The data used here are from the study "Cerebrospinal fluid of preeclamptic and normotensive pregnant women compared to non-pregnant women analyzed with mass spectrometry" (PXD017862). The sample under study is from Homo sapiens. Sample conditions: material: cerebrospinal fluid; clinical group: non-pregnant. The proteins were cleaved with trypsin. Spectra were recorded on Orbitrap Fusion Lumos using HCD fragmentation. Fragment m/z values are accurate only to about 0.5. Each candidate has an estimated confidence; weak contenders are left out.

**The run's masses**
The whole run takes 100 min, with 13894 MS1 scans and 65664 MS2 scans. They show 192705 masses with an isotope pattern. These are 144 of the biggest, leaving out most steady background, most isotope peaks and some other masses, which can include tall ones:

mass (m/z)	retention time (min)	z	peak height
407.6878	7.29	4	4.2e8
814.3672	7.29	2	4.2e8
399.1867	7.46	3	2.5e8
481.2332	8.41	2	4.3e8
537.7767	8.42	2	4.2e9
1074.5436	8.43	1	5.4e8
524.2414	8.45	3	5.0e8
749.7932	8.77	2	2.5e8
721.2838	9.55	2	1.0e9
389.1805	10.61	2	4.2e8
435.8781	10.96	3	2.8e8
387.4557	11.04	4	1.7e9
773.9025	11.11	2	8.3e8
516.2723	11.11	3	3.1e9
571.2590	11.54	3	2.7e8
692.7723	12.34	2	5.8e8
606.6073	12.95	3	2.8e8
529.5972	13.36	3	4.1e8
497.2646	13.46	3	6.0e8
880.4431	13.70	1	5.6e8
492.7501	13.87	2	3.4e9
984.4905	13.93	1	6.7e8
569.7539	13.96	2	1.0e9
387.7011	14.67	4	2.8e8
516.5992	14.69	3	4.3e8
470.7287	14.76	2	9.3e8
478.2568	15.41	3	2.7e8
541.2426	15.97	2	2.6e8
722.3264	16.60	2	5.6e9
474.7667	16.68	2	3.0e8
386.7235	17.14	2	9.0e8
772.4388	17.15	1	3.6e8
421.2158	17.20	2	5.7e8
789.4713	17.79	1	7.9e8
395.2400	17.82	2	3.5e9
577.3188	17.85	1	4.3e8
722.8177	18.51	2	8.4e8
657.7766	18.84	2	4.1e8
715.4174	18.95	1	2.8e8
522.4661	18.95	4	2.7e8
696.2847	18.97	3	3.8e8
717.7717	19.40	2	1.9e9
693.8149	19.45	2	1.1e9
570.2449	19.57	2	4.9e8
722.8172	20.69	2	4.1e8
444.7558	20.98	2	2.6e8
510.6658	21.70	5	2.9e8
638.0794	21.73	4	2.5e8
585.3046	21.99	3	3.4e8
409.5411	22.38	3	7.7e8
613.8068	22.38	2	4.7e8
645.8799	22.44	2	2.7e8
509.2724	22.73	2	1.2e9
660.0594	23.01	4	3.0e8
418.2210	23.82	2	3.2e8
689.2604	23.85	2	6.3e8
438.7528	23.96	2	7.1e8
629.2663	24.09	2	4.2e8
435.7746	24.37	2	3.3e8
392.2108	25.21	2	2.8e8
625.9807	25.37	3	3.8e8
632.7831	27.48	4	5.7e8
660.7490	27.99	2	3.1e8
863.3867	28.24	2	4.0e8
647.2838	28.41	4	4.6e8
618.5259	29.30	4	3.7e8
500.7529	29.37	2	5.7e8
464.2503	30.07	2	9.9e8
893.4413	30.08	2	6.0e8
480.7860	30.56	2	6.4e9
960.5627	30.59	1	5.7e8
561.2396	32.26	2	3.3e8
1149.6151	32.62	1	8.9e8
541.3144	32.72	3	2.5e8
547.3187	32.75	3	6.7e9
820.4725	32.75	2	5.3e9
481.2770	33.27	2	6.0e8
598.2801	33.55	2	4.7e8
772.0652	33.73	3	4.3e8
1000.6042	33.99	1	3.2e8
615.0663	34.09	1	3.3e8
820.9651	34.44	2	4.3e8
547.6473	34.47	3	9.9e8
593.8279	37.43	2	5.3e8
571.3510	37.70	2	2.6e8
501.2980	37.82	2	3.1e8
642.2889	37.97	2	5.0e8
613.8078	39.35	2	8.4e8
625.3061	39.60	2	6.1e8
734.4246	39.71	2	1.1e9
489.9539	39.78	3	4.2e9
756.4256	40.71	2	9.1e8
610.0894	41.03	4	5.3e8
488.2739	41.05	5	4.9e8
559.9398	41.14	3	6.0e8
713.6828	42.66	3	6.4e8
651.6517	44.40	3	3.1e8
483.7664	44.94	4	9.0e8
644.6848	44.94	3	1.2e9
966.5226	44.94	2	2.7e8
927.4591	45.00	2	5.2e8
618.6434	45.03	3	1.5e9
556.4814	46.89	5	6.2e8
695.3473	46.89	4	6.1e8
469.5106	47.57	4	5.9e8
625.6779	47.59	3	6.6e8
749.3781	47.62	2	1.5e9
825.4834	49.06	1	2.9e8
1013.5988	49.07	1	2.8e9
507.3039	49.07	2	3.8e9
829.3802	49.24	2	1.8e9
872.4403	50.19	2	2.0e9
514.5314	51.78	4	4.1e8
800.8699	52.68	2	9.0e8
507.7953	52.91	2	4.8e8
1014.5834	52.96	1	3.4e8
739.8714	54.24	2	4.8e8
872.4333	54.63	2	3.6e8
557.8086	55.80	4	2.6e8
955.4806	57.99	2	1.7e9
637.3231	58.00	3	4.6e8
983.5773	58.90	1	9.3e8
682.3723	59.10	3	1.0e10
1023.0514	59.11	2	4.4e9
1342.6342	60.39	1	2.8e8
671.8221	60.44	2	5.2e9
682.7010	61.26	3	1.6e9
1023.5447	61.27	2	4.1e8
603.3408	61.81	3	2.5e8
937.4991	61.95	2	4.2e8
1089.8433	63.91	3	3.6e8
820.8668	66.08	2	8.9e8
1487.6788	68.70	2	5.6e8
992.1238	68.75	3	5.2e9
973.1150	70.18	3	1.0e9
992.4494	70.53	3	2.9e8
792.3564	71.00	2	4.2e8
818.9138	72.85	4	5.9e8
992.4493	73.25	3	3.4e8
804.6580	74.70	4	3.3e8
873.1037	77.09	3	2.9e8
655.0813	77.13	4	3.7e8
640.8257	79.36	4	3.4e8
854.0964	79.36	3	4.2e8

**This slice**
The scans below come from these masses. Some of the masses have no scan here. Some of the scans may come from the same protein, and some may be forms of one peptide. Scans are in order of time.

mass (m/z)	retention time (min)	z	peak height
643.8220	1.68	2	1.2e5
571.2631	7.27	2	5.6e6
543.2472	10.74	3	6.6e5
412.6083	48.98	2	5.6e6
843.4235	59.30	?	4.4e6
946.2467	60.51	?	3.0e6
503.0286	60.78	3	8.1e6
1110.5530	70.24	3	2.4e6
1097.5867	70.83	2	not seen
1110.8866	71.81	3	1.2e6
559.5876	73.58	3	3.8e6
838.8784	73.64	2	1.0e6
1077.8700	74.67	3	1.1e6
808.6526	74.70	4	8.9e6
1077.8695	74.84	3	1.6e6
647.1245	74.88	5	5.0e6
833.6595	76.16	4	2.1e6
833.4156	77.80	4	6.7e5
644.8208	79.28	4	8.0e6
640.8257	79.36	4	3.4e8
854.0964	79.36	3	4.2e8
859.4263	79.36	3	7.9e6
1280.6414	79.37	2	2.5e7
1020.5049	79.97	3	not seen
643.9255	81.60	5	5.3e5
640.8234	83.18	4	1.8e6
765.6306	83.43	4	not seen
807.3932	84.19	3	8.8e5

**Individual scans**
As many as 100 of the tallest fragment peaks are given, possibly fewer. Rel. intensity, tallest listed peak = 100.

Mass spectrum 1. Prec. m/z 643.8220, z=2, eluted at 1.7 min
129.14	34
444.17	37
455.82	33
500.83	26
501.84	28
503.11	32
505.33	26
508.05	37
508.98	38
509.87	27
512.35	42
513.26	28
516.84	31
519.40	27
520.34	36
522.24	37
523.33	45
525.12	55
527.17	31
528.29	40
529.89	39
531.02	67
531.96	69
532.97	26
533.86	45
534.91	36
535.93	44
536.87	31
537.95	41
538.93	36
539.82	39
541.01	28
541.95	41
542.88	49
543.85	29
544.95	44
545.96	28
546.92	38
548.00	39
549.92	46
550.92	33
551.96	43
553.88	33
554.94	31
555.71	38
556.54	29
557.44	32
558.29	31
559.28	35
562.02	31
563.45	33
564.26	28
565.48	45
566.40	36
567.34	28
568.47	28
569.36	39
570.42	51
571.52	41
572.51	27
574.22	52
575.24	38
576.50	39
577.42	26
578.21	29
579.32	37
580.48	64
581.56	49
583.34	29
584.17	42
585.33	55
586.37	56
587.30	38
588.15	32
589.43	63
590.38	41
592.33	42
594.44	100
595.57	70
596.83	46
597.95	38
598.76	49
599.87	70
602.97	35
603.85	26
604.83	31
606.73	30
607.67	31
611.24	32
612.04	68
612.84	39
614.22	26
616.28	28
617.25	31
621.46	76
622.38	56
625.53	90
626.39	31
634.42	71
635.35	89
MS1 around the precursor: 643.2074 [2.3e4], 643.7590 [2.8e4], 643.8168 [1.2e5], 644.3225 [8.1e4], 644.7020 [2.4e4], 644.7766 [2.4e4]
Fragment assignments: a2 or y1-18 = 129.14, y4 = 444.17, b6 = 578.21
Candidate: VGSKCCKHPEAK [0.98]

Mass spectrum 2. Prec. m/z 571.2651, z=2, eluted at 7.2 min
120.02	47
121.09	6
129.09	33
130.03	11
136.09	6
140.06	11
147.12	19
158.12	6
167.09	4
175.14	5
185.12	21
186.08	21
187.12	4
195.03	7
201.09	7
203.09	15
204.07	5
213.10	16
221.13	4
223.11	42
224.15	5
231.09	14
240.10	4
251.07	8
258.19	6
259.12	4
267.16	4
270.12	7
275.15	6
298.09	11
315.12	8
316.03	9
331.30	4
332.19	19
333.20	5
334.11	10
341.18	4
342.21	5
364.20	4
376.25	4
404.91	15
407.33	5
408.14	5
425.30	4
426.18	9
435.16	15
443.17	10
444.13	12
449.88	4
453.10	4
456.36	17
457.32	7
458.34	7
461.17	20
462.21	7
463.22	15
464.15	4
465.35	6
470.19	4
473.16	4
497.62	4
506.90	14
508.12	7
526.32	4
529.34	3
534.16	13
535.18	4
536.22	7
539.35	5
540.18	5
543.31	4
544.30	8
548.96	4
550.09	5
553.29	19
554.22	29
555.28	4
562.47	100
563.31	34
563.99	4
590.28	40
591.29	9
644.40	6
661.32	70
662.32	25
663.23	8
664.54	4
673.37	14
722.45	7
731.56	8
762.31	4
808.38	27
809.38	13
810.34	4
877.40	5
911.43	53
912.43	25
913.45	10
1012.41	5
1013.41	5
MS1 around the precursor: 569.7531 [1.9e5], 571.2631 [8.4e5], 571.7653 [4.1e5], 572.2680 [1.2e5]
Fragment assignments: imm(F) = 120.02, y1-18 = 129.09, y1 = 147.12, a2 = 203.09, b2-18 = 213.10, b2 = 231.09, y2-17 = 258.19, y2 = 275.15, b3-18 = 316.03, y3 = 332.19, b3 = 334.11, y7^2 = 404.91, y4-18 = 443.17, y4-17 = 444.13, a4 = 453.10, y8^2 = 456.36, y4 = 461.17, y4 isotope = 462.21, b4-18 = 463.22, y9^2 = 506.90, b5-18 = 534.16, b5-18 isotope = 535.18, parent-18^2 = 562.47, y5 = 590.28, y5 isotope = 591.29, y6 = 661.32, y6 isotope = 662.32, y7 = 808.38, y7 isotope = 809.38, y8 = 911.43, y8 isotope = 912.43, y9 = 1012.41
Candidate: ETCFAEEGKK [0.99]

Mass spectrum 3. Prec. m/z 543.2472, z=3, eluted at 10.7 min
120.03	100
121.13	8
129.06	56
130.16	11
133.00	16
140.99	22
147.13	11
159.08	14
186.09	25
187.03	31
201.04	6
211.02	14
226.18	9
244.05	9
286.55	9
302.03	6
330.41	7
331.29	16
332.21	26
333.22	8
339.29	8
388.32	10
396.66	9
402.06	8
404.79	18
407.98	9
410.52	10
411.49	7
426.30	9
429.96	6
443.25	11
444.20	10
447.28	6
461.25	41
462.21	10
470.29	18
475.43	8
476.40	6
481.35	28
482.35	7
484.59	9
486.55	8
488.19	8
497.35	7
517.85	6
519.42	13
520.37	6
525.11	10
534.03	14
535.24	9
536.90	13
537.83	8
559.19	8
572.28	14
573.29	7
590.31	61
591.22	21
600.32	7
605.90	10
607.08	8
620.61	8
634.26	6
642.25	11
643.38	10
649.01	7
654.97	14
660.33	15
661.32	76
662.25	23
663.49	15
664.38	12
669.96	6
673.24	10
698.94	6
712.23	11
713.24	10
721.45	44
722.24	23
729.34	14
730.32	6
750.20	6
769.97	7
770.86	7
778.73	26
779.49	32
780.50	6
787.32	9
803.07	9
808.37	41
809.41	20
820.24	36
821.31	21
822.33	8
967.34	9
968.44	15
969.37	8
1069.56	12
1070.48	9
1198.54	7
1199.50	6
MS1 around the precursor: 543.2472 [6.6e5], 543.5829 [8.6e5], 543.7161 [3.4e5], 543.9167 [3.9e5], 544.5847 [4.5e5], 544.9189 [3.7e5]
Against scan 2, the neutral mass is about 486.20 Da heavier. Recurring here: that scan's y1, y3, y4, y5, y6, y7 and y7^2. Shifted by that mass: scan 2's b3 to 820.24 (b7 here).
Fragment assignments: imm(F) = 120.03, y1-18 = 129.06, y1 = 147.13, a2 = 159.08, b2 = 187.03, b3 = 302.03, y3 = 332.21, y7^2 = 404.79, y4-18 or y11^3 = 443.25, y4 = 461.25, y4 isotope = 462.21, y8^2 or b8^2 = 484.59, b5 = 559.19, y5-18 = 572.28, y5 = 590.31, y5 isotope = 591.22, b6-18 = 642.25, y11-18^2 = 654.97, b6 = 660.33, y6 = 661.32, y6 isotope = 662.25, y12^2 = 721.45, y13^2 = 778.73, y7 = 808.37, y7 isotope = 809.41, b7 = 820.24, b7 isotope = 821.31, b8 = 967.34, y8 = 968.44, y8 isotope = 969.37, y9 = 1069.56, y9 isotope = 1070.48, y10 = 1198.54, y10 isotope = 1199.50
Candidate: ADDKETC[Carbamidomethyl]FAEEGKK [0.99]

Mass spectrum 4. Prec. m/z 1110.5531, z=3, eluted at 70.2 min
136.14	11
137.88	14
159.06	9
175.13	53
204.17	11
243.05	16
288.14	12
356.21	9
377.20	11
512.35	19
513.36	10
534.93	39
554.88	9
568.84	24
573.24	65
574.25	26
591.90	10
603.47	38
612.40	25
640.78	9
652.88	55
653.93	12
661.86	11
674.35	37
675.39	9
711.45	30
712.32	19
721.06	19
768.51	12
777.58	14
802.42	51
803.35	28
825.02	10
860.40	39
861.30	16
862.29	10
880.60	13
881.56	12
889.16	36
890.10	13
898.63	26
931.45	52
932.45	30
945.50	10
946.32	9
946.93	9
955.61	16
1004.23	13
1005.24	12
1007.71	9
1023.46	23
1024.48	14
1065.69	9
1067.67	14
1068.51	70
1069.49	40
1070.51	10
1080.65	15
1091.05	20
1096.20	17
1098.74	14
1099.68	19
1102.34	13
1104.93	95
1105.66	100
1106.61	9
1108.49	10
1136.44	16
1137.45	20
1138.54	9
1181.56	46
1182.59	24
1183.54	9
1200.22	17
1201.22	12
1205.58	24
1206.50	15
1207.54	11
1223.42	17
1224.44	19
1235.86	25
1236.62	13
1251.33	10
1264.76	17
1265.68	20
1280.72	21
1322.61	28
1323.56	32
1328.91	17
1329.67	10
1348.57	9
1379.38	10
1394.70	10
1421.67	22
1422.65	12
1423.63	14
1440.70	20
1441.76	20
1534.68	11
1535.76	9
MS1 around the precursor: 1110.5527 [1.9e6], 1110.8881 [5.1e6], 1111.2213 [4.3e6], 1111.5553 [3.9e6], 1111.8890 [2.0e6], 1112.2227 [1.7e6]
Fragment assignments: imm(Y) = 136.14, y1 = 175.13, b2 = 288.14, y3 = 377.20, b8^2 = 512.35, y9^2 = 534.93, b9^2 = 568.84, y5 = 573.24, y5 isotope = 574.25, b10^2 = 612.40, b11^2 = 661.86, y6 = 674.35, y6 isotope = 675.39, b12^2 = 711.45, y12^2 = 721.06, y13^2 = 777.58, y7 = 802.42, y7 isotope = 803.35, b14^2 = 825.02, b7 = 860.40, b7 isotope = 861.30, b15^2 = 889.16, y15^2 = 898.63, y8 = 931.45, y8 isotope = 932.45, b16^2 = 945.50, b8 = 1023.46, b8 isotope = 1024.48, y9 = 1068.51, y9 isotope = 1069.49, parent-18^3 = 1104.93, a9 = 1108.49, b9 = 1136.44, y10 = 1181.56, y10 isotope = 1182.59, b20^2 = 1200.22, b10 = 1223.42, y21^2 = 1235.86, b21^2 = 1264.76, y11 = 1280.72, b11 = 1322.61, b22^2 = 1328.91, b23^2 = 1379.38, b12 = 1421.67, b12 isotope = 1422.65, y12 = 1440.70, y12 isotope = 1441.76, b13 = 1534.68
Candidate: RMPC[Carbamidomethyl]AEDYLSVVLNQLC[Carbamidomethyl]VLHEKTPVSDR [0.99]

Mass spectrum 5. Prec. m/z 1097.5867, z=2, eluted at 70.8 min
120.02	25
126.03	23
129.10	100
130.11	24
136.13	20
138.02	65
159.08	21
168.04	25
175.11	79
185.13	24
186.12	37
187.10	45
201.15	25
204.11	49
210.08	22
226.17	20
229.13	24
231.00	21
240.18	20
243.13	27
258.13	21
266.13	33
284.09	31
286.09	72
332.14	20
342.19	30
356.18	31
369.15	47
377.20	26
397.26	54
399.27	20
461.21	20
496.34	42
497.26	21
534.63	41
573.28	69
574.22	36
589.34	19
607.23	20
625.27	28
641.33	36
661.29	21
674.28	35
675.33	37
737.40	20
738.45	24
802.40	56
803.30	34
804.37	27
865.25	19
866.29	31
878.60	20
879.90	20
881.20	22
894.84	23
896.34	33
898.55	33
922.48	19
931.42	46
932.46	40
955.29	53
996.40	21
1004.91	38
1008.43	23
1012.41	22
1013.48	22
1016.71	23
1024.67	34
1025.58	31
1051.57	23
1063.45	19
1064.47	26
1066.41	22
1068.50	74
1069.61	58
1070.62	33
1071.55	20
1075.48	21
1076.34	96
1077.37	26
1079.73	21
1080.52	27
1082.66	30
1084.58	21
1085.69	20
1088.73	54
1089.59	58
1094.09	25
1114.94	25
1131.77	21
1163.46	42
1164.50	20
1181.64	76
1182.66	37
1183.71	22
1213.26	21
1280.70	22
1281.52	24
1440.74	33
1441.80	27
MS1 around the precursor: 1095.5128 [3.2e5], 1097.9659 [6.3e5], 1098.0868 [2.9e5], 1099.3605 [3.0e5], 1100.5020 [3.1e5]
Relative to scan 4, this peptide measures about 1135.48 Da lighter. The peaks in common include scan 4's y6, y7, y8, y9, y10, y11, y12 and y15^2. Shifted by that mass: scan 4's b11 to 187.10 (b2 here), b12 to 286.09 (b3 here), b13 to 399.27 (b4 here).
Fragment assignments: a2 = 159.08, y1 = 175.11, b2 = 187.10, a3 = 258.13, b3 = 286.09, y3 = 377.20, b4 = 399.27, y5 = 573.28, b6 = 641.33, y6 = 674.28, b7-17 = 737.40, y7 = 802.40, y7 isotope = 803.30, b8-18 = 896.34, y15^2 = 898.55, y8 = 931.42, b9-17 = 996.40, b9 = 1013.48, y9 = 1068.50, y9 isotope = 1069.61, parent-18^2 = 1088.73, y10 = 1181.64, y10 isotope = 1182.66, y11 = 1280.70, y12 = 1440.74, y12 isotope = 1441.80
Candidate: SVVLNQLC[Carbamidomethyl]VLHEKTPVSDR [0.99]

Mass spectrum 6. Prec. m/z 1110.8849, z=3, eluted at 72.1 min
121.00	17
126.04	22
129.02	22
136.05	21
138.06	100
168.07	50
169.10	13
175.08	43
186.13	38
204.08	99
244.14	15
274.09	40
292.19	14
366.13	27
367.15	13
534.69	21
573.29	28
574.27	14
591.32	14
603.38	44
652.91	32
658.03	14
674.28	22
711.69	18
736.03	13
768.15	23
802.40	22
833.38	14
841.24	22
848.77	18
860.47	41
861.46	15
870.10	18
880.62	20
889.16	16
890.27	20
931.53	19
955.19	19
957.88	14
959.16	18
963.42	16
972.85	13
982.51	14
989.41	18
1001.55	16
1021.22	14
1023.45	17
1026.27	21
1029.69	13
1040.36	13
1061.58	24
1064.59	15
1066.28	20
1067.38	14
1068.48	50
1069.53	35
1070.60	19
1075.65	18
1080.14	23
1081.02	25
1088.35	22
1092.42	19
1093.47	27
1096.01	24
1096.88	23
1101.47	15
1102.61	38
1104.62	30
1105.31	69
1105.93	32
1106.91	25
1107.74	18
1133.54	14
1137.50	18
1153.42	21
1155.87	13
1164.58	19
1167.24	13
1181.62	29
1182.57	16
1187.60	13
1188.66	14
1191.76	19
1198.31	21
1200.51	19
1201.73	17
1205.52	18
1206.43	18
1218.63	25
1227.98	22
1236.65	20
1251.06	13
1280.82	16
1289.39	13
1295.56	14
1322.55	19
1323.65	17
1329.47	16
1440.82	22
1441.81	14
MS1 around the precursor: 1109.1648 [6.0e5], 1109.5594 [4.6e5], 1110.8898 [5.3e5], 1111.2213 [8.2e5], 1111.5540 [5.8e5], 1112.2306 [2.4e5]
Fragment assignments: imm(Y) = 136.05, y1 = 175.08, y5 = 573.29, y5 isotope = 574.27, y10^2 = 591.32, y6 = 674.28, y7 = 802.40, b7 = 860.47, b7 isotope = 861.46, b15^2 = 889.16, y8 = 931.53, y16^2 = 955.19, b8 = 1023.45, y9 = 1068.48, y9 isotope = 1069.53, parent-18^3 = 1104.62, y10-17 = 1164.58, y10 = 1181.62, y10 isotope = 1182.57, b10-18 = 1205.52, b10-17 = 1206.43, y11 = 1280.82, b11 = 1322.55, b11 isotope = 1323.65, y12 = 1440.82, y12 isotope = 1441.81
Candidate: RMPC[Carbamidomethyl]AEDYLSVVLNQLC[Carbamidomethyl]VLHEKTPVSDR via the M+1 peak [0.40]; RMPC[Carbamidomethyl]AEDYLSVVLN[Deamidated]QLC[Carbamidomethyl]VLHEKTPVSDR [0.25]; RMPC[Carbamidomethyl]AEDYLSVVLNQ[Deamidated]LC[Carbamidomethyl]VLHEKTPVSDR [0.10]

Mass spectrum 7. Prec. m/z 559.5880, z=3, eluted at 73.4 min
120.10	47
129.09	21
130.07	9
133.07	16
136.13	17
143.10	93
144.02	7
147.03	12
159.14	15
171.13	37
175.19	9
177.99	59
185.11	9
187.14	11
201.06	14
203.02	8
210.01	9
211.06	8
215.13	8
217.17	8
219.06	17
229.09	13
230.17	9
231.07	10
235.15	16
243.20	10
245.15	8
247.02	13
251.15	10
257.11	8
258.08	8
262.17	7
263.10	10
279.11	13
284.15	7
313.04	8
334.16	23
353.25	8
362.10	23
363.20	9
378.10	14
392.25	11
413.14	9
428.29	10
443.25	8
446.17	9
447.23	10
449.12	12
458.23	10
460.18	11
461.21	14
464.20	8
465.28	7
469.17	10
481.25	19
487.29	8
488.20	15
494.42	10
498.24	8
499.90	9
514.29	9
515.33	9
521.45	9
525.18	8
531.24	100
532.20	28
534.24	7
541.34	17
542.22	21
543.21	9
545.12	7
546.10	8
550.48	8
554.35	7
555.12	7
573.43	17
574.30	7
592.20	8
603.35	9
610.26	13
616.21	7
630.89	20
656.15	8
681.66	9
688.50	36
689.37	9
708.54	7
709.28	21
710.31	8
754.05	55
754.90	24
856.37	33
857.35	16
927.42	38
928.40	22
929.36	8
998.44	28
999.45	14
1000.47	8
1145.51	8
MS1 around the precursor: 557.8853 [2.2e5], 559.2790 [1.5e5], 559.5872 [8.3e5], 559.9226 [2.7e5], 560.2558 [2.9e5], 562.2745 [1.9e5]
Fragment assignments: imm(F) = 120.10, y1-18 = 129.09, a2 = 143.10, y1 = 147.03, b2 = 171.13, b3-18 = 284.15, y3 = 353.25, y8^2 or y4-17 = 464.20, y4 = 481.25, y9^2 = 499.90, b10^2 = 534.24, y10^2 = 573.43, y5-18 = 592.20, y5 = 610.26, y11^2 = 630.89, y12^2 = 688.50, y6 = 709.28, y6 isotope = 710.31, y13^2 = 754.05, y7 = 856.37, y7 isotope = 857.35, y8 = 927.42, y8 isotope = 928.40, y9 = 998.44, y9 isotope = 999.45, y10 = 1145.51
Candidate: AVMDDFAAFVEKCCK [0.99]

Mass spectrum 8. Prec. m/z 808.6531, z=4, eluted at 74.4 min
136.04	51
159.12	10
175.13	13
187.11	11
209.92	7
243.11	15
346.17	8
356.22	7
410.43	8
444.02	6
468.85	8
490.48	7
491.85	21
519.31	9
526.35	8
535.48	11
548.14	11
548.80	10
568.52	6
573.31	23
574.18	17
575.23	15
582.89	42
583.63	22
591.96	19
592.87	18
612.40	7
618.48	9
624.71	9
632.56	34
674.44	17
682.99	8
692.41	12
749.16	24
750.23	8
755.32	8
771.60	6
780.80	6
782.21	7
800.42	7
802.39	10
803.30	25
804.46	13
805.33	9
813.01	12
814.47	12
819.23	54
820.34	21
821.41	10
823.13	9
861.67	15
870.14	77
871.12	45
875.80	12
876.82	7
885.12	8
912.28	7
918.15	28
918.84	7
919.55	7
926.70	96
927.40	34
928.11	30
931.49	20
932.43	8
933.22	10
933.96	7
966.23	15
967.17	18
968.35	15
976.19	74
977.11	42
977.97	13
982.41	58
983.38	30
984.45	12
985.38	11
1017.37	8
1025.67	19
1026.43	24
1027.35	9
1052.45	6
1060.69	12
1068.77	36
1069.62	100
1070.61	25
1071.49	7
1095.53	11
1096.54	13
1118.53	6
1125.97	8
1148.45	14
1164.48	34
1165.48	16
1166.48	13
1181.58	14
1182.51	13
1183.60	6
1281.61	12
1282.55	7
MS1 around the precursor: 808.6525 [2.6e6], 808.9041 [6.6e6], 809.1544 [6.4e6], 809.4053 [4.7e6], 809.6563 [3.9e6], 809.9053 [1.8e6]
Relative to scan 4, this peptide measures about 98.05 Da lighter. Recurring here: that scan's y1, y5, y6, y7, y8, y9 and y10.
Fragment assignments: imm(Y) = 136.04, y1 = 175.13, b7^2 = 410.43, b8^2 = 491.85, y5 = 573.31, y6 = 674.44, y12^2 = 692.41, y13^2 = 749.16, y7 = 802.39, y14^2 = 813.01, b7 = 819.23, b7 isotope = 820.34, y15^2 = 870.14, y16^2 = 926.70, y8 = 931.49, y8 isotope = 932.43, y17^2 = 976.19, b8 = 982.41, b8 isotope = 983.38, y18^2 = 1025.67, y9 = 1068.77, b9 = 1095.53, y20^2 = 1125.97, y10 = 1181.58, b11 = 1281.61, b11 isotope = 1282.55
Candidate: RM[Oxidation]PCAEDYLSVVLNQLCVLHEKTPVSDR [0.85]; RMP[Oxidation]CAEDYLSVVLNQLCVLHEKTPVSDR [0.15]
Localization is not certain.

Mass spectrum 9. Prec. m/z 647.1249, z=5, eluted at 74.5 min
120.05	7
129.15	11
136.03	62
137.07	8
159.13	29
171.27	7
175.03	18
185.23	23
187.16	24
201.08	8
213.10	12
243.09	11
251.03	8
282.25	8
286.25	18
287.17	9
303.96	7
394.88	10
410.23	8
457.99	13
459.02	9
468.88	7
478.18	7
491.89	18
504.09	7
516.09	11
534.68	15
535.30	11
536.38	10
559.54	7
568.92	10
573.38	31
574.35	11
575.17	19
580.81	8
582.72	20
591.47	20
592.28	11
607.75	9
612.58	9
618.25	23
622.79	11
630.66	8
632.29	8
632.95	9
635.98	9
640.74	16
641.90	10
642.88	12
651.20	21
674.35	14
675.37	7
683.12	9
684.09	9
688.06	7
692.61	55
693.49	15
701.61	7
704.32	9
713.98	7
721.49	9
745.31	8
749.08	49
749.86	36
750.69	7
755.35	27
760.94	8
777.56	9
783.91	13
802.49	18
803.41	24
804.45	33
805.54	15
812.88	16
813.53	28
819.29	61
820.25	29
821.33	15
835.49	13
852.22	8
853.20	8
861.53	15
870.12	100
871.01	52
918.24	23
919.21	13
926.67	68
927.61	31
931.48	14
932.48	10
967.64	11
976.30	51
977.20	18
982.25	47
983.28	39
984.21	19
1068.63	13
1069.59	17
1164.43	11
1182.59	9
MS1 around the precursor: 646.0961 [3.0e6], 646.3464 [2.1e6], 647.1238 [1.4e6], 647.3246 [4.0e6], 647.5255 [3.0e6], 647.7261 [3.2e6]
The same neutral mass as scan 8, in a different charge state and at about the same time. Shared peaks include scan 8's y7, y8, y9, y12^2, y13^2, y14^2, y15^2 and y16^2.
Fragment assignments: a1 = 129.15, imm(Y) = 136.03, y1 = 175.03, b3^2 = 201.08, b2 = 303.96, b7^2 = 410.23, b8^2 = 491.89, b4 = 504.09, y5 = 573.38, y5 isotope = 574.35, b5 = 575.17, y16^3 = 618.25, y6 = 674.35, y6 isotope = 675.37, y12^2 = 692.61, b6 = 704.32, y13^2 = 749.08, y7 = 802.49, b14^2 = 804.45, y14^2 = 812.88, b7 = 819.29, b7 isotope = 820.25, y15^2 = 870.12, y16^2 = 926.67, y8 = 931.48, y8 isotope = 932.48, y17^2 or b17^2 = 976.30, b8 = 982.25, y9 = 1068.63, b10 = 1182.59
Candidate: RM[Oxidation]PCAEDYLSVVLNQLCVLHEKTPVSDR [0.95]

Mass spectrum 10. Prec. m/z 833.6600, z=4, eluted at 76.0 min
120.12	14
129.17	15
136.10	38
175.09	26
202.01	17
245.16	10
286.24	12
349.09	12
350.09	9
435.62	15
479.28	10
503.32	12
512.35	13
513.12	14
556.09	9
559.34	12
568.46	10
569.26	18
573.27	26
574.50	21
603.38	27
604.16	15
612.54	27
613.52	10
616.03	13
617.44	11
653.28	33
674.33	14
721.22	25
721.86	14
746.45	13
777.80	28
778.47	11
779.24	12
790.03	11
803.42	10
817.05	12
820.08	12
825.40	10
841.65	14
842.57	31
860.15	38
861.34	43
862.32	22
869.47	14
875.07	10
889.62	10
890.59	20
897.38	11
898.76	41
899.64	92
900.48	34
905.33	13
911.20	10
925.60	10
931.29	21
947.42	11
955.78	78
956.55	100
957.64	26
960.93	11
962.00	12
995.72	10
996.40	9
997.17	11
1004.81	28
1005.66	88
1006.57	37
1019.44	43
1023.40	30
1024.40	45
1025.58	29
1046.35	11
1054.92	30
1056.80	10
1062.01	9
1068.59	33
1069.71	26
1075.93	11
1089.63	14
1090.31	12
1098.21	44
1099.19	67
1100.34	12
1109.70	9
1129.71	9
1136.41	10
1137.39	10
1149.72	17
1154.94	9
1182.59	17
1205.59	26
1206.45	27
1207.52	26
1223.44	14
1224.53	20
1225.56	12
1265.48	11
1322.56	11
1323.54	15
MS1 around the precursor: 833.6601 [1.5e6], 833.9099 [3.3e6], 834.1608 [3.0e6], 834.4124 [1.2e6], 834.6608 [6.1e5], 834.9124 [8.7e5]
Fragment assignments: a1 = 129.17, imm(Y) = 136.10, y1 = 175.09, b8^2 = 512.35, y5 = 573.27, b10^2 = 612.54, y6 = 674.33, b14^2 = 825.40, b7 = 860.15, y15^2 = 899.64, y8 = 931.29, y16^2 = 955.78, y17^2 = 1005.66, b8 = 1023.40, y9 = 1068.59, y9 isotope = 1069.71, b18^2 = 1075.93, b9 = 1136.41, b10-18 = 1205.59, b10-17 = 1206.45, b10 = 1223.44, b11 = 1322.56
Candidate: RMPC[Carbamidomethyl]AEDYLSVVLN[Deamidated]Q[Deamidated]LC[Carbamidomethyl]VLHEKTPVSDR [0.25]; RMPC[Carbamidomethyl]AEDYLSVVLN[Deamidated]QLC[Carbamidomethyl]VLHEKTPVSDR via the M+1 peak [0.15]
The 1 Da shift has two readings: isotope or deamidation.

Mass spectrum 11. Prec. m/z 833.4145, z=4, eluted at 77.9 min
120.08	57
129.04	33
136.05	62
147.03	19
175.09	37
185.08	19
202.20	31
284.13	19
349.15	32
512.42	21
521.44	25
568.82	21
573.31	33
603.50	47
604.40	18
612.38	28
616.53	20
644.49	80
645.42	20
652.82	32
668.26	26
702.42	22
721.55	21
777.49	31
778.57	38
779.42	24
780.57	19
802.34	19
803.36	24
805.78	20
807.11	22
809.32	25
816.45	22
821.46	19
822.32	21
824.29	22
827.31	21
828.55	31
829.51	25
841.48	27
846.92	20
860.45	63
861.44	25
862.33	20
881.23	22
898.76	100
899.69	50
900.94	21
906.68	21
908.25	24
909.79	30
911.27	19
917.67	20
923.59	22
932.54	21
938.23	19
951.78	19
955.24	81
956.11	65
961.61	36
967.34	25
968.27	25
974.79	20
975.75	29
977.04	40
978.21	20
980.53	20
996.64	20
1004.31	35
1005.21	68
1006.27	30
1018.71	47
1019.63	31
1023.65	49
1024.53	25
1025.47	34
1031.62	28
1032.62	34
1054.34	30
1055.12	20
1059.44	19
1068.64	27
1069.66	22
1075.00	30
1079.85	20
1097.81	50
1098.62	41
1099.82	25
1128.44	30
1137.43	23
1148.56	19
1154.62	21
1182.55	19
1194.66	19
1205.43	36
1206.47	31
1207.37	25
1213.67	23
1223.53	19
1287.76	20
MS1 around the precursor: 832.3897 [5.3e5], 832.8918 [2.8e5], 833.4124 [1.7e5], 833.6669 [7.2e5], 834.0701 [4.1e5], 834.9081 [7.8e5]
Relative to scan 4, the neutral mass is about 0.99 Da heavier. Recurring here: scan 4's b10, b10^2, y1, y5, y7, y9, y13^2 and y15^2.
Fragment assignments: a1 = 129.04, imm(Y) = 136.05, y1 = 175.09, b8^2 = 512.42, b9^2 = 568.82, y5 = 573.31, b10^2 = 612.38, y13^2 = 777.49, y7 = 802.34, y14^2 = 841.48, b7 = 860.45, b7 isotope = 861.44, y15^2 = 898.76, y17^2 = 1005.21, b8 = 1023.65, b8 isotope = 1024.53, y9 = 1068.64, y9 isotope = 1069.66, y20^2 = 1154.62, b10 = 1223.53
Candidate: RMPC[Carbamidomethyl]AEDYLSVVLN[Deamidated]QLC[Carbamidomethyl]VLHEKTPVSDR [0.60]; RMPC[Carbamidomethyl]AEDYLSVVLNQ[Deamidated]LC[Carbamidomethyl]VLHEKTPVSDR [0.20]; RMPC[Carbamidomethyl]AEDYLSVVLNQLC[Carbamidomethyl]VLHEKTPVSDR via the M+1 peak [0.05]

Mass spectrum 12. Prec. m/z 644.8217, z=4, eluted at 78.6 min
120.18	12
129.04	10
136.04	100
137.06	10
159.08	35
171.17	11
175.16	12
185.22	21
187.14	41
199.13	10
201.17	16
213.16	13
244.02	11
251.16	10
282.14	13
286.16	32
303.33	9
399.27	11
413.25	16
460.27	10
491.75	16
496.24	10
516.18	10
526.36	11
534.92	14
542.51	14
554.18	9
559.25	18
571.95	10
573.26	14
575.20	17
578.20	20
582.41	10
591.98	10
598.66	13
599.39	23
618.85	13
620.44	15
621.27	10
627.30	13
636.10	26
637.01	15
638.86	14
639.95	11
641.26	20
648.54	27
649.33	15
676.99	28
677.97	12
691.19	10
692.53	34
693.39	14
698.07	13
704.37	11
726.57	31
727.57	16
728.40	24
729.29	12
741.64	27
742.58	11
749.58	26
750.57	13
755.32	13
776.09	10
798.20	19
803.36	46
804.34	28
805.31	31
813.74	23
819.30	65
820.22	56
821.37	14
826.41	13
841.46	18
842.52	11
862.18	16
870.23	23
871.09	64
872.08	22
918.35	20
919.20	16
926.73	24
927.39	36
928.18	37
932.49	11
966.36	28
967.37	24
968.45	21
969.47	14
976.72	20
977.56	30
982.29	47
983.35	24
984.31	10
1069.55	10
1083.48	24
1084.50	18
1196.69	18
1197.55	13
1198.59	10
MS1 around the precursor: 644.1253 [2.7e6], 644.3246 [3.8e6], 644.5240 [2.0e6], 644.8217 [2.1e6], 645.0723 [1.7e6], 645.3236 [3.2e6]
Relative to scan 8, the neutral mass is about 655.33 Da lighter. The peaks in common include that scan's b7, b8 and b8^2. Shifted by that mass, divided by the ion's charge: that scan's y9 to 413.25 (y3 here), y10 to 526.36 (y4 here), y17^2 to 648.54 (y11^2 here), y18^2 to 698.07 (y12^2 here), y20^2 to 798.20 (y14^2 here).
Fragment assignments: a1 or y1-18 = 129.04, imm(Y) = 136.04, b3^2 = 201.17, b2-18 = 286.16, y3 = 413.25, b8^2 = 491.75, y4 = 526.36, b5 = 575.20, b10^2 = 591.98, b11^2 = 641.26, y11^2 = 648.54, y12^2 = 698.07, b6 = 704.37, y6 = 728.40, y6 isotope = 729.29, y13^2 = 741.64, y14^2 = 798.20, b7 = 819.30, y7 = 841.46, y7 isotope = 842.52, y16-18^2 = 928.18, b17^2 = 976.72, b8 = 982.29, b8 isotope = 983.35, y9 = 1083.48, y9 isotope = 1084.50, y10 = 1196.69, y10 isotope = 1197.55
Candidate: RM[Oxidation]PCAEDYLSVVLNQLCVLHEK [0.85]; RMP[Oxidation]CAEDYLSVVLNQLCVLHEK [0.15]
Localization is not certain.

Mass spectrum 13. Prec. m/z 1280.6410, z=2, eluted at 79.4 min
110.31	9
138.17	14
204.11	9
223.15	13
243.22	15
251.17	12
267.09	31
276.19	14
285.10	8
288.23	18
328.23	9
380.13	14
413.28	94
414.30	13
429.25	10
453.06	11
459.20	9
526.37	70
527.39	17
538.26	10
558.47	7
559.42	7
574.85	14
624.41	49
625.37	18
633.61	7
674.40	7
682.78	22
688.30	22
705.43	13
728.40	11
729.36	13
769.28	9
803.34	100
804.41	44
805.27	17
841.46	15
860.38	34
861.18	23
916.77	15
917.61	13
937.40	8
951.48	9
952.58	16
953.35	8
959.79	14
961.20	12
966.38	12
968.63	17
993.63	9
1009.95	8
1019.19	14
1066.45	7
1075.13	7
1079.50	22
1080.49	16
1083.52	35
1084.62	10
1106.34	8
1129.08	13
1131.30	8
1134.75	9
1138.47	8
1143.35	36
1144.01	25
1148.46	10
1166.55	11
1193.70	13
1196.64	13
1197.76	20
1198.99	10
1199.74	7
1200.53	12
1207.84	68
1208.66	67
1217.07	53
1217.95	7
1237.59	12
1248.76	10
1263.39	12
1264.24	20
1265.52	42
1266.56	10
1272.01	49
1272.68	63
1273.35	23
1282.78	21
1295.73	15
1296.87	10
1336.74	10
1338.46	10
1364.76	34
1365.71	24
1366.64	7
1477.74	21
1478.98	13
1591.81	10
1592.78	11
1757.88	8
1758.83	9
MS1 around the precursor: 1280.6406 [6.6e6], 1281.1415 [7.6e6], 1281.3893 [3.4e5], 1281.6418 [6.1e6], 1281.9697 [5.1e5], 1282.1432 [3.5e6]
Compared with scan 12, the neutral mass is about 15.99 Da lighter. Recurring here: that scan's y3, y4, y6, y7, y9 and y10. Shifted by that mass, divided by the ion's charge: scan 12's b5 to 559.42, b6 to 688.30, b7 to 803.34, b8 to 966.38, b17^2 to 968.63.
Fragment assignments: y2 = 276.19, b2 = 288.23, y3 = 413.28, y3 isotope = 414.30, y4 = 526.37, y4 isotope = 527.39, b5 = 559.42, y5 = 625.37, b6 = 688.30, y6 = 728.40, b7 = 803.34, b7 isotope = 804.41, y7 = 841.46, b15^2 = 860.38, y8-17 = 952.58, b8 = 966.38, b17^2 = 968.63, y9-17 = 1066.45, b9 = 1079.50, b9 isotope = 1080.49, y9 = 1083.52, y9 isotope = 1084.62, a10 = 1138.47, b20^2 = 1143.35, b10-18 = 1148.46, b10 = 1166.55, y10 = 1196.64, b21^2 = 1207.84, a11 = 1237.59, b11 = 1265.52, b11 isotope = 1266.56, parent-18^2 = 1272.01, y11 = 1295.73, y11 isotope = 1296.87, b12 = 1364.76, b12 isotope = 1365.71, b13 = 1477.74, b14 = 1591.81, b14 isotope = 1592.78, y15 = 1757.88, y15 isotope = 1758.83
Candidate: RMPCAEDYLSVVLNQLCVLHEK [0.99]

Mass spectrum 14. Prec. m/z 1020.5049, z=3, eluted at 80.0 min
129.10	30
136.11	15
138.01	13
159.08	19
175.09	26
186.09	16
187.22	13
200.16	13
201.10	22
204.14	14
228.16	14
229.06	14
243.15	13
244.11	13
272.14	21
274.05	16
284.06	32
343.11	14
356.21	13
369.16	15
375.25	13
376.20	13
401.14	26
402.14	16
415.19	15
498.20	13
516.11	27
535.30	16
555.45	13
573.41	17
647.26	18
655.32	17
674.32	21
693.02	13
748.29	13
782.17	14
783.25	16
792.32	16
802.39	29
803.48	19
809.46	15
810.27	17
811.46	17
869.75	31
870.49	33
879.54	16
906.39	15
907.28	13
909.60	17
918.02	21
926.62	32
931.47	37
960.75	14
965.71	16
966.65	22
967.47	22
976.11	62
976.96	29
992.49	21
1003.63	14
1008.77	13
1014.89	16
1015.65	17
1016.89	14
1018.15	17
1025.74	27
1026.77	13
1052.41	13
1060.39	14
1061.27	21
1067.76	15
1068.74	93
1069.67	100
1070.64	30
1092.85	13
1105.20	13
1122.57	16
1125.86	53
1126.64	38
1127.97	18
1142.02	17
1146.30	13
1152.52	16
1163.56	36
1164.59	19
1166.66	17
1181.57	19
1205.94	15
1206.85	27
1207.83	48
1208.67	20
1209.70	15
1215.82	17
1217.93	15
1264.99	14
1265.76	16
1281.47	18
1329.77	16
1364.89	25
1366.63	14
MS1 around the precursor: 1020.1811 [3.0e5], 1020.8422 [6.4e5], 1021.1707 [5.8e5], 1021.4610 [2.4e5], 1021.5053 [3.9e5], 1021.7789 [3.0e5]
Against scan 4, this peptide measures about 270.14 Da lighter. Shared peaks include that scan's y1, y5, y6, y7, y8, y9 and y10.
Fragment assignments: imm(Y) = 136.11, y1 = 175.09, a2 = 201.10, y2-18 = 272.14, y5 = 573.41, b6 = 647.26, y6 = 674.32, b7-18 = 792.32, y7 = 802.39, y7 isotope = 803.48, b7 = 810.27, y15^2 = 869.75, y16^2 = 926.62, y8 = 931.47, y17^2 = 976.11, y18^2 = 1025.74, y9 = 1068.74, y20^2 = 1125.86, y10-18 = 1163.56, y10-18 isotope = 1164.59, y10 = 1181.57, y22^2 = 1264.99, y24^2 = 1364.89, y12-17 = 1366.63
Candidate: MPCAEDYLSVVLNQLCVLHEKTPVSDR [0.99]

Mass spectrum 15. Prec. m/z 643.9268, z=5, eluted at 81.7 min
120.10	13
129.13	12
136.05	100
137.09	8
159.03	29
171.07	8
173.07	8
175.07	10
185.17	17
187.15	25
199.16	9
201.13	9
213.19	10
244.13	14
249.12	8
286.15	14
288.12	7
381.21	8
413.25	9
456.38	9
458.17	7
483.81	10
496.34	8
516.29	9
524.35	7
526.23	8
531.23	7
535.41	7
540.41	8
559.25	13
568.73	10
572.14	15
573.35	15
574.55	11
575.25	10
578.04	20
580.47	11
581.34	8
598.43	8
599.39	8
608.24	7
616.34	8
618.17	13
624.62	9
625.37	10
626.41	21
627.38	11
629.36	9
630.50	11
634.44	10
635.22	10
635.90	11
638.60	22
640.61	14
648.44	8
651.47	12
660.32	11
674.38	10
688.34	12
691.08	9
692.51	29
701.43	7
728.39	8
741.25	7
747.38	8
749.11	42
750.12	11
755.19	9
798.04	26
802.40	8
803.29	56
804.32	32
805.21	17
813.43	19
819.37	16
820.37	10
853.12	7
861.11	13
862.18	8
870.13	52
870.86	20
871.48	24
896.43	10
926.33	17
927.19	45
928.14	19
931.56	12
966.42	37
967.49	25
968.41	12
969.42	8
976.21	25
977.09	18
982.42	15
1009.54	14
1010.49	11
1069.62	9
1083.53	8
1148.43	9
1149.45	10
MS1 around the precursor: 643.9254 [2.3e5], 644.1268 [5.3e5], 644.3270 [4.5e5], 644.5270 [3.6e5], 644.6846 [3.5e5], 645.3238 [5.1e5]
Compared with scan 4, the neutral mass is about 114.04 Da lighter. The peaks in common include scan 4's b2, y1, y5, y6, y7 and y8.
Fragment assignments: a1 = 129.13, imm(Y) = 136.05, y1 = 175.07, b2 = 288.12, y4-18 = 458.17, b8^2 = 483.81, b9^2 = 540.41, b5 = 559.25, y5 = 573.35, y6 = 674.38, b6 = 688.34, y12^2 = 692.51, y13^2 = 749.11, y7 = 802.40, b7 = 803.29, b7 isotope = 804.32, y15^2 = 870.13, y8 = 931.56, b8 = 966.42, b8 isotope = 967.49, y17^2 = 976.21, b10-18 = 1148.43, b10-17 = 1149.45
Candidate: RMPCAEDYLSVVLNQLCVLHEKTPVSDR [0.99]

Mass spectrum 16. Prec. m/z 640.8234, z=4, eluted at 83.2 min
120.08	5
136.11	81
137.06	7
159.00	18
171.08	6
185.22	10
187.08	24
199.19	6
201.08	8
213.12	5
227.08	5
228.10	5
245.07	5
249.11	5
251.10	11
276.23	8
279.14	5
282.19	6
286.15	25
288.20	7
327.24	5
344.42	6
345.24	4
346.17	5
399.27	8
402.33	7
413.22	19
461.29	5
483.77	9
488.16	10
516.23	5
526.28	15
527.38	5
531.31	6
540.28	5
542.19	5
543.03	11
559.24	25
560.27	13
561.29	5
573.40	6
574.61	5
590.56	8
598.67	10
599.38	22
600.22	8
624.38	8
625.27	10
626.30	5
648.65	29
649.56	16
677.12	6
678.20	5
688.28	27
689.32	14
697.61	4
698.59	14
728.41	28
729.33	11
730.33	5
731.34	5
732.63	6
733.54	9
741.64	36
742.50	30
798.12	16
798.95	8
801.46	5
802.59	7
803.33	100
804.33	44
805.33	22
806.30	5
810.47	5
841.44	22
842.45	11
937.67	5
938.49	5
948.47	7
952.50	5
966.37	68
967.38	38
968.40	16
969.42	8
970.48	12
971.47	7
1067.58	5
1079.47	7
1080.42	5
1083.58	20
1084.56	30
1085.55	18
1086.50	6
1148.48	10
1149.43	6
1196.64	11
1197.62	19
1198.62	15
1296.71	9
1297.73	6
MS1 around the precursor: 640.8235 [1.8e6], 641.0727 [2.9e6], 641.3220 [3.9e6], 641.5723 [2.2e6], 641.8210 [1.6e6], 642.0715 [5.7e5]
The same neutral mass as scan 13, in a different charge state, but 4 min later. Shared peaks include scan 13's y2, y3, y4, y5, y6, y7, y9 and y10.
Fragment assignments: imm(Y) = 136.11, y2 = 276.23, b2 = 288.20, y3 = 413.22, b8^2 = 483.77, b4 = 488.16, y4 = 526.28, y4 isotope = 527.38, b9^2 = 540.28, b5 = 559.24, y5 = 625.27, y5 isotope = 626.30, y11^2 = 648.65, b6 = 688.28, b6 isotope = 689.32, y6 = 728.41, y6 isotope = 729.33, y13^2 = 741.64, y14^2 = 798.12, b7 = 803.33, b7 isotope = 804.33, y7 = 841.44, y7 isotope = 842.45, y8-17 = 952.50, b8 = 966.37, b8 isotope = 967.38, b9 = 1079.47, b9 isotope = 1080.42, y9 = 1083.58, b10-18 = 1148.48, y10 = 1196.64
Candidate: RMPCAEDYLSVVLNQLCVLHEK [0.99]

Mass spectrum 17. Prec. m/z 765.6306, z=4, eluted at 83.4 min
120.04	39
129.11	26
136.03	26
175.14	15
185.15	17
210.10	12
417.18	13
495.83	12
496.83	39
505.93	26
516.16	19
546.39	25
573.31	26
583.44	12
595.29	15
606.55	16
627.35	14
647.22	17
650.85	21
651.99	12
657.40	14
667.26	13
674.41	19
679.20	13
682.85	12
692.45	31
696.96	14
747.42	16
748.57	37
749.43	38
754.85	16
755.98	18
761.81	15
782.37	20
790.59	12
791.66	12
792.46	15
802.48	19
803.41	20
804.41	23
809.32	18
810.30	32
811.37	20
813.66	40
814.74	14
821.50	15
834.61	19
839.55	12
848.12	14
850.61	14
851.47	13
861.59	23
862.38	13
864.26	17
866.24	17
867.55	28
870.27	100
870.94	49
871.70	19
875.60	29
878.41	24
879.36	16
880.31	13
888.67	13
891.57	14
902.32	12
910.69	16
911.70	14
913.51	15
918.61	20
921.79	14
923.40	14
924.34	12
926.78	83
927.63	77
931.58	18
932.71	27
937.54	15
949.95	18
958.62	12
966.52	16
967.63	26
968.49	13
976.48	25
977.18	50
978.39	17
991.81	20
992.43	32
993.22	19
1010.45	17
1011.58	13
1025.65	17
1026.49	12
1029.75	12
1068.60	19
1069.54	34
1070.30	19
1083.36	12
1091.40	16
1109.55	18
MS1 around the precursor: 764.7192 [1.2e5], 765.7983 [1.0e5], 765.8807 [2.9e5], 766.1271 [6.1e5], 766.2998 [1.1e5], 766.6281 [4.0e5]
The same neutral mass as scan 14, in a different charge state, but 3 min later. Shared peaks include that scan's y1, y5, y6, y7, y8, y9, y16^2 and y18^2.
Fragment assignments: imm(Y) = 136.03, y1 = 175.14, y5 = 573.31, b6 = 647.22, y6 = 674.41, y12^2 = 692.45, b14^2 or a7 = 782.37, y7 = 802.48, b7 = 810.30, b7 isotope = 811.37, y15^2 = 870.27, y8-18 = 913.51, b8 = 923.40, y16^2 = 926.78, y8 = 931.58, y26^3 = 977.18, b9-18 = 992.43, b9 = 1010.45, b9 isotope = 1011.58, y18^2 = 1025.65, y9 = 1068.60, y19^2 = 1069.54, b10 = 1109.55
Candidate: MPCAEDYLSVVLNQLCVLHEKTPVSDR [0.99]

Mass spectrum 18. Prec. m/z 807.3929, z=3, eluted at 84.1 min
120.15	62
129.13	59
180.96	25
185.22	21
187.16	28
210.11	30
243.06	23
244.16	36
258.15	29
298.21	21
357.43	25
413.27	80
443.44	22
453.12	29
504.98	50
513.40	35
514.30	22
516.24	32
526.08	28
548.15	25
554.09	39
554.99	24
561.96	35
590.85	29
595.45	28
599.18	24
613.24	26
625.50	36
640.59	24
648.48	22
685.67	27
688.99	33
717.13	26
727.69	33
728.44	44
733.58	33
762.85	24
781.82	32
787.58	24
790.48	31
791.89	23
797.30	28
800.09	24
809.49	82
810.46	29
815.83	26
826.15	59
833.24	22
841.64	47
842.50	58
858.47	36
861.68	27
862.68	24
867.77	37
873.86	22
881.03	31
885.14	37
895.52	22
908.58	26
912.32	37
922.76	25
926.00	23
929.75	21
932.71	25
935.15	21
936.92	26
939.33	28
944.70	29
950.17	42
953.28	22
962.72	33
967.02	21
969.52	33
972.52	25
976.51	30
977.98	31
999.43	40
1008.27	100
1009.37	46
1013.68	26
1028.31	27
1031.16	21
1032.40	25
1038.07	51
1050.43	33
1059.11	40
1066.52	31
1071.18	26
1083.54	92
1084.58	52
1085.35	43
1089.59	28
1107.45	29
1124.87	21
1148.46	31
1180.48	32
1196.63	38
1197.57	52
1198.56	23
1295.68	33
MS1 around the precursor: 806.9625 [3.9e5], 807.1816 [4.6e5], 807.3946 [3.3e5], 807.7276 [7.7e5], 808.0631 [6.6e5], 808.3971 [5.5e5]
Compared with scan 12, this peptide measures about 156.10 Da lighter. The peaks in common include that scan's y3, y6, y9, y10 and y11^2. Moved by the same mass: scan 12's b6 to 548.15 (b5 here).
Fragment assignments: a1 = 120.15, y1-18 = 129.13, y2-18 = 258.15, y3 = 413.27, b5 = 548.15, y10^2 = 599.18, b11^2 = 613.24, y5 = 625.50, y11^2 = 648.48, y6 = 728.44, b14^2 = 790.48, y16^2 = 936.92, b8 = 939.33, y8 = 969.52, y9 = 1083.54, y9 isotope = 1084.58, b10-18 = 1107.45, y10 = 1196.63, y11 = 1295.68
Candidate: M[Oxidation]PCAEDYLSVVLNQLCVLHEK [0.70]; MP[Oxidation]CAEDYLSVVLNQLCVLHEK [0.25]
Localization is not certain.

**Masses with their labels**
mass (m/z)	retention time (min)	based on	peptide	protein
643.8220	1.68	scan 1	VGSKCCKHPEAK	ALB
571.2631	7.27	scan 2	ETCFAEEGKK	ALB
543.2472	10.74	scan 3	ADDKETC[Carbamidomethyl]FAEEGKK	ALB
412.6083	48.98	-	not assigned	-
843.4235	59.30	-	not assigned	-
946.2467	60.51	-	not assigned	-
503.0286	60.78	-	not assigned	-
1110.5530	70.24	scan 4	RMPC[Carbamidomethyl]AEDYLSVVLNQLC[Carbamidomethyl]VLHEKTPVSDR	ALB
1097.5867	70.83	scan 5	SVVLNQLC[Carbamidomethyl]VLHEKTPVSDR	ALB
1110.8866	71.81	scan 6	RMPC[Carbamidomethyl]AEDYLSVVLNQLC[Carbamidomethyl]VLHEKTPVSDR via the M+1 peak (only a guess)	ALB, if the peptide is right
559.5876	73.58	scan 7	AVMDDFAAFVEKCCK	ALB
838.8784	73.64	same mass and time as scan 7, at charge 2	AVMDDFAAFVEKCCK	ALB
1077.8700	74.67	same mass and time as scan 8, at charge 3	RM[Oxidation]PCAEDYLSVVLNQLCVLHEKTPVSDR (site uncertain)	ALB
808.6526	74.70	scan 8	RM[Oxidation]PCAEDYLSVVLNQLCVLHEKTPVSDR (site uncertain)	ALB
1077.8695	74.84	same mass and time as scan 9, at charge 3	RM[Oxidation]PCAEDYLSVVLNQLCVLHEKTPVSDR	ALB
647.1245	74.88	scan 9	RM[Oxidation]PCAEDYLSVVLNQLCVLHEKTPVSDR	ALB
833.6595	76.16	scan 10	RMPC[Carbamidomethyl]AEDYLSVVLN[Deamidated]Q[Deamidated]LC[Carbamidomethyl]VLHEKTPVSDR (only a guess)	ALB, if the peptide is right
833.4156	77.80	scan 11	RMPC[Carbamidomethyl]AEDYLSVVLN[Deamidated]QLC[Carbamidomethyl]VLHEKTPVSDR (modification uncertain)	ALB
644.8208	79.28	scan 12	RM[Oxidation]PCAEDYLSVVLNQLCVLHEK (site uncertain)	ALB
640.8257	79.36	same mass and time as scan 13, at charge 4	RMPCAEDYLSVVLNQLCVLHEK	ALB
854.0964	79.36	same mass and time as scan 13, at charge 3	RMPCAEDYLSVVLNQLCVLHEK	ALB
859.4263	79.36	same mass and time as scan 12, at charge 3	RM[Oxidation]PCAEDYLSVVLNQLCVLHEK (site uncertain)	ALB
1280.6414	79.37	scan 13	RMPCAEDYLSVVLNQLCVLHEK	ALB
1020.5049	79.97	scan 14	MPCAEDYLSVVLNQLCVLHEKTPVSDR	ALB
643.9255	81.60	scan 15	RMPCAEDYLSVVLNQLCVLHEKTPVSDR	ALB
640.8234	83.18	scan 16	RMPCAEDYLSVVLNQLCVLHEK	ALB
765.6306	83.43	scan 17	MPCAEDYLSVVLNQLCVLHEKTPVSDR	ALB
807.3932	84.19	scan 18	M[Oxidation]PCAEDYLSVVLNQLCVLHEK (site uncertain)	ALB

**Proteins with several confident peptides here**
- Scans 1, 2, 3, 4, 5, 7, 8, 9, 11, 12, 13, 14, 15, 16, 17 and 18: 9 peptides of Albumin (ALB, P02768). These scans cover residues 457-496 and 570-598 of its 609 residues. Scans 6 and 10 may belong here too.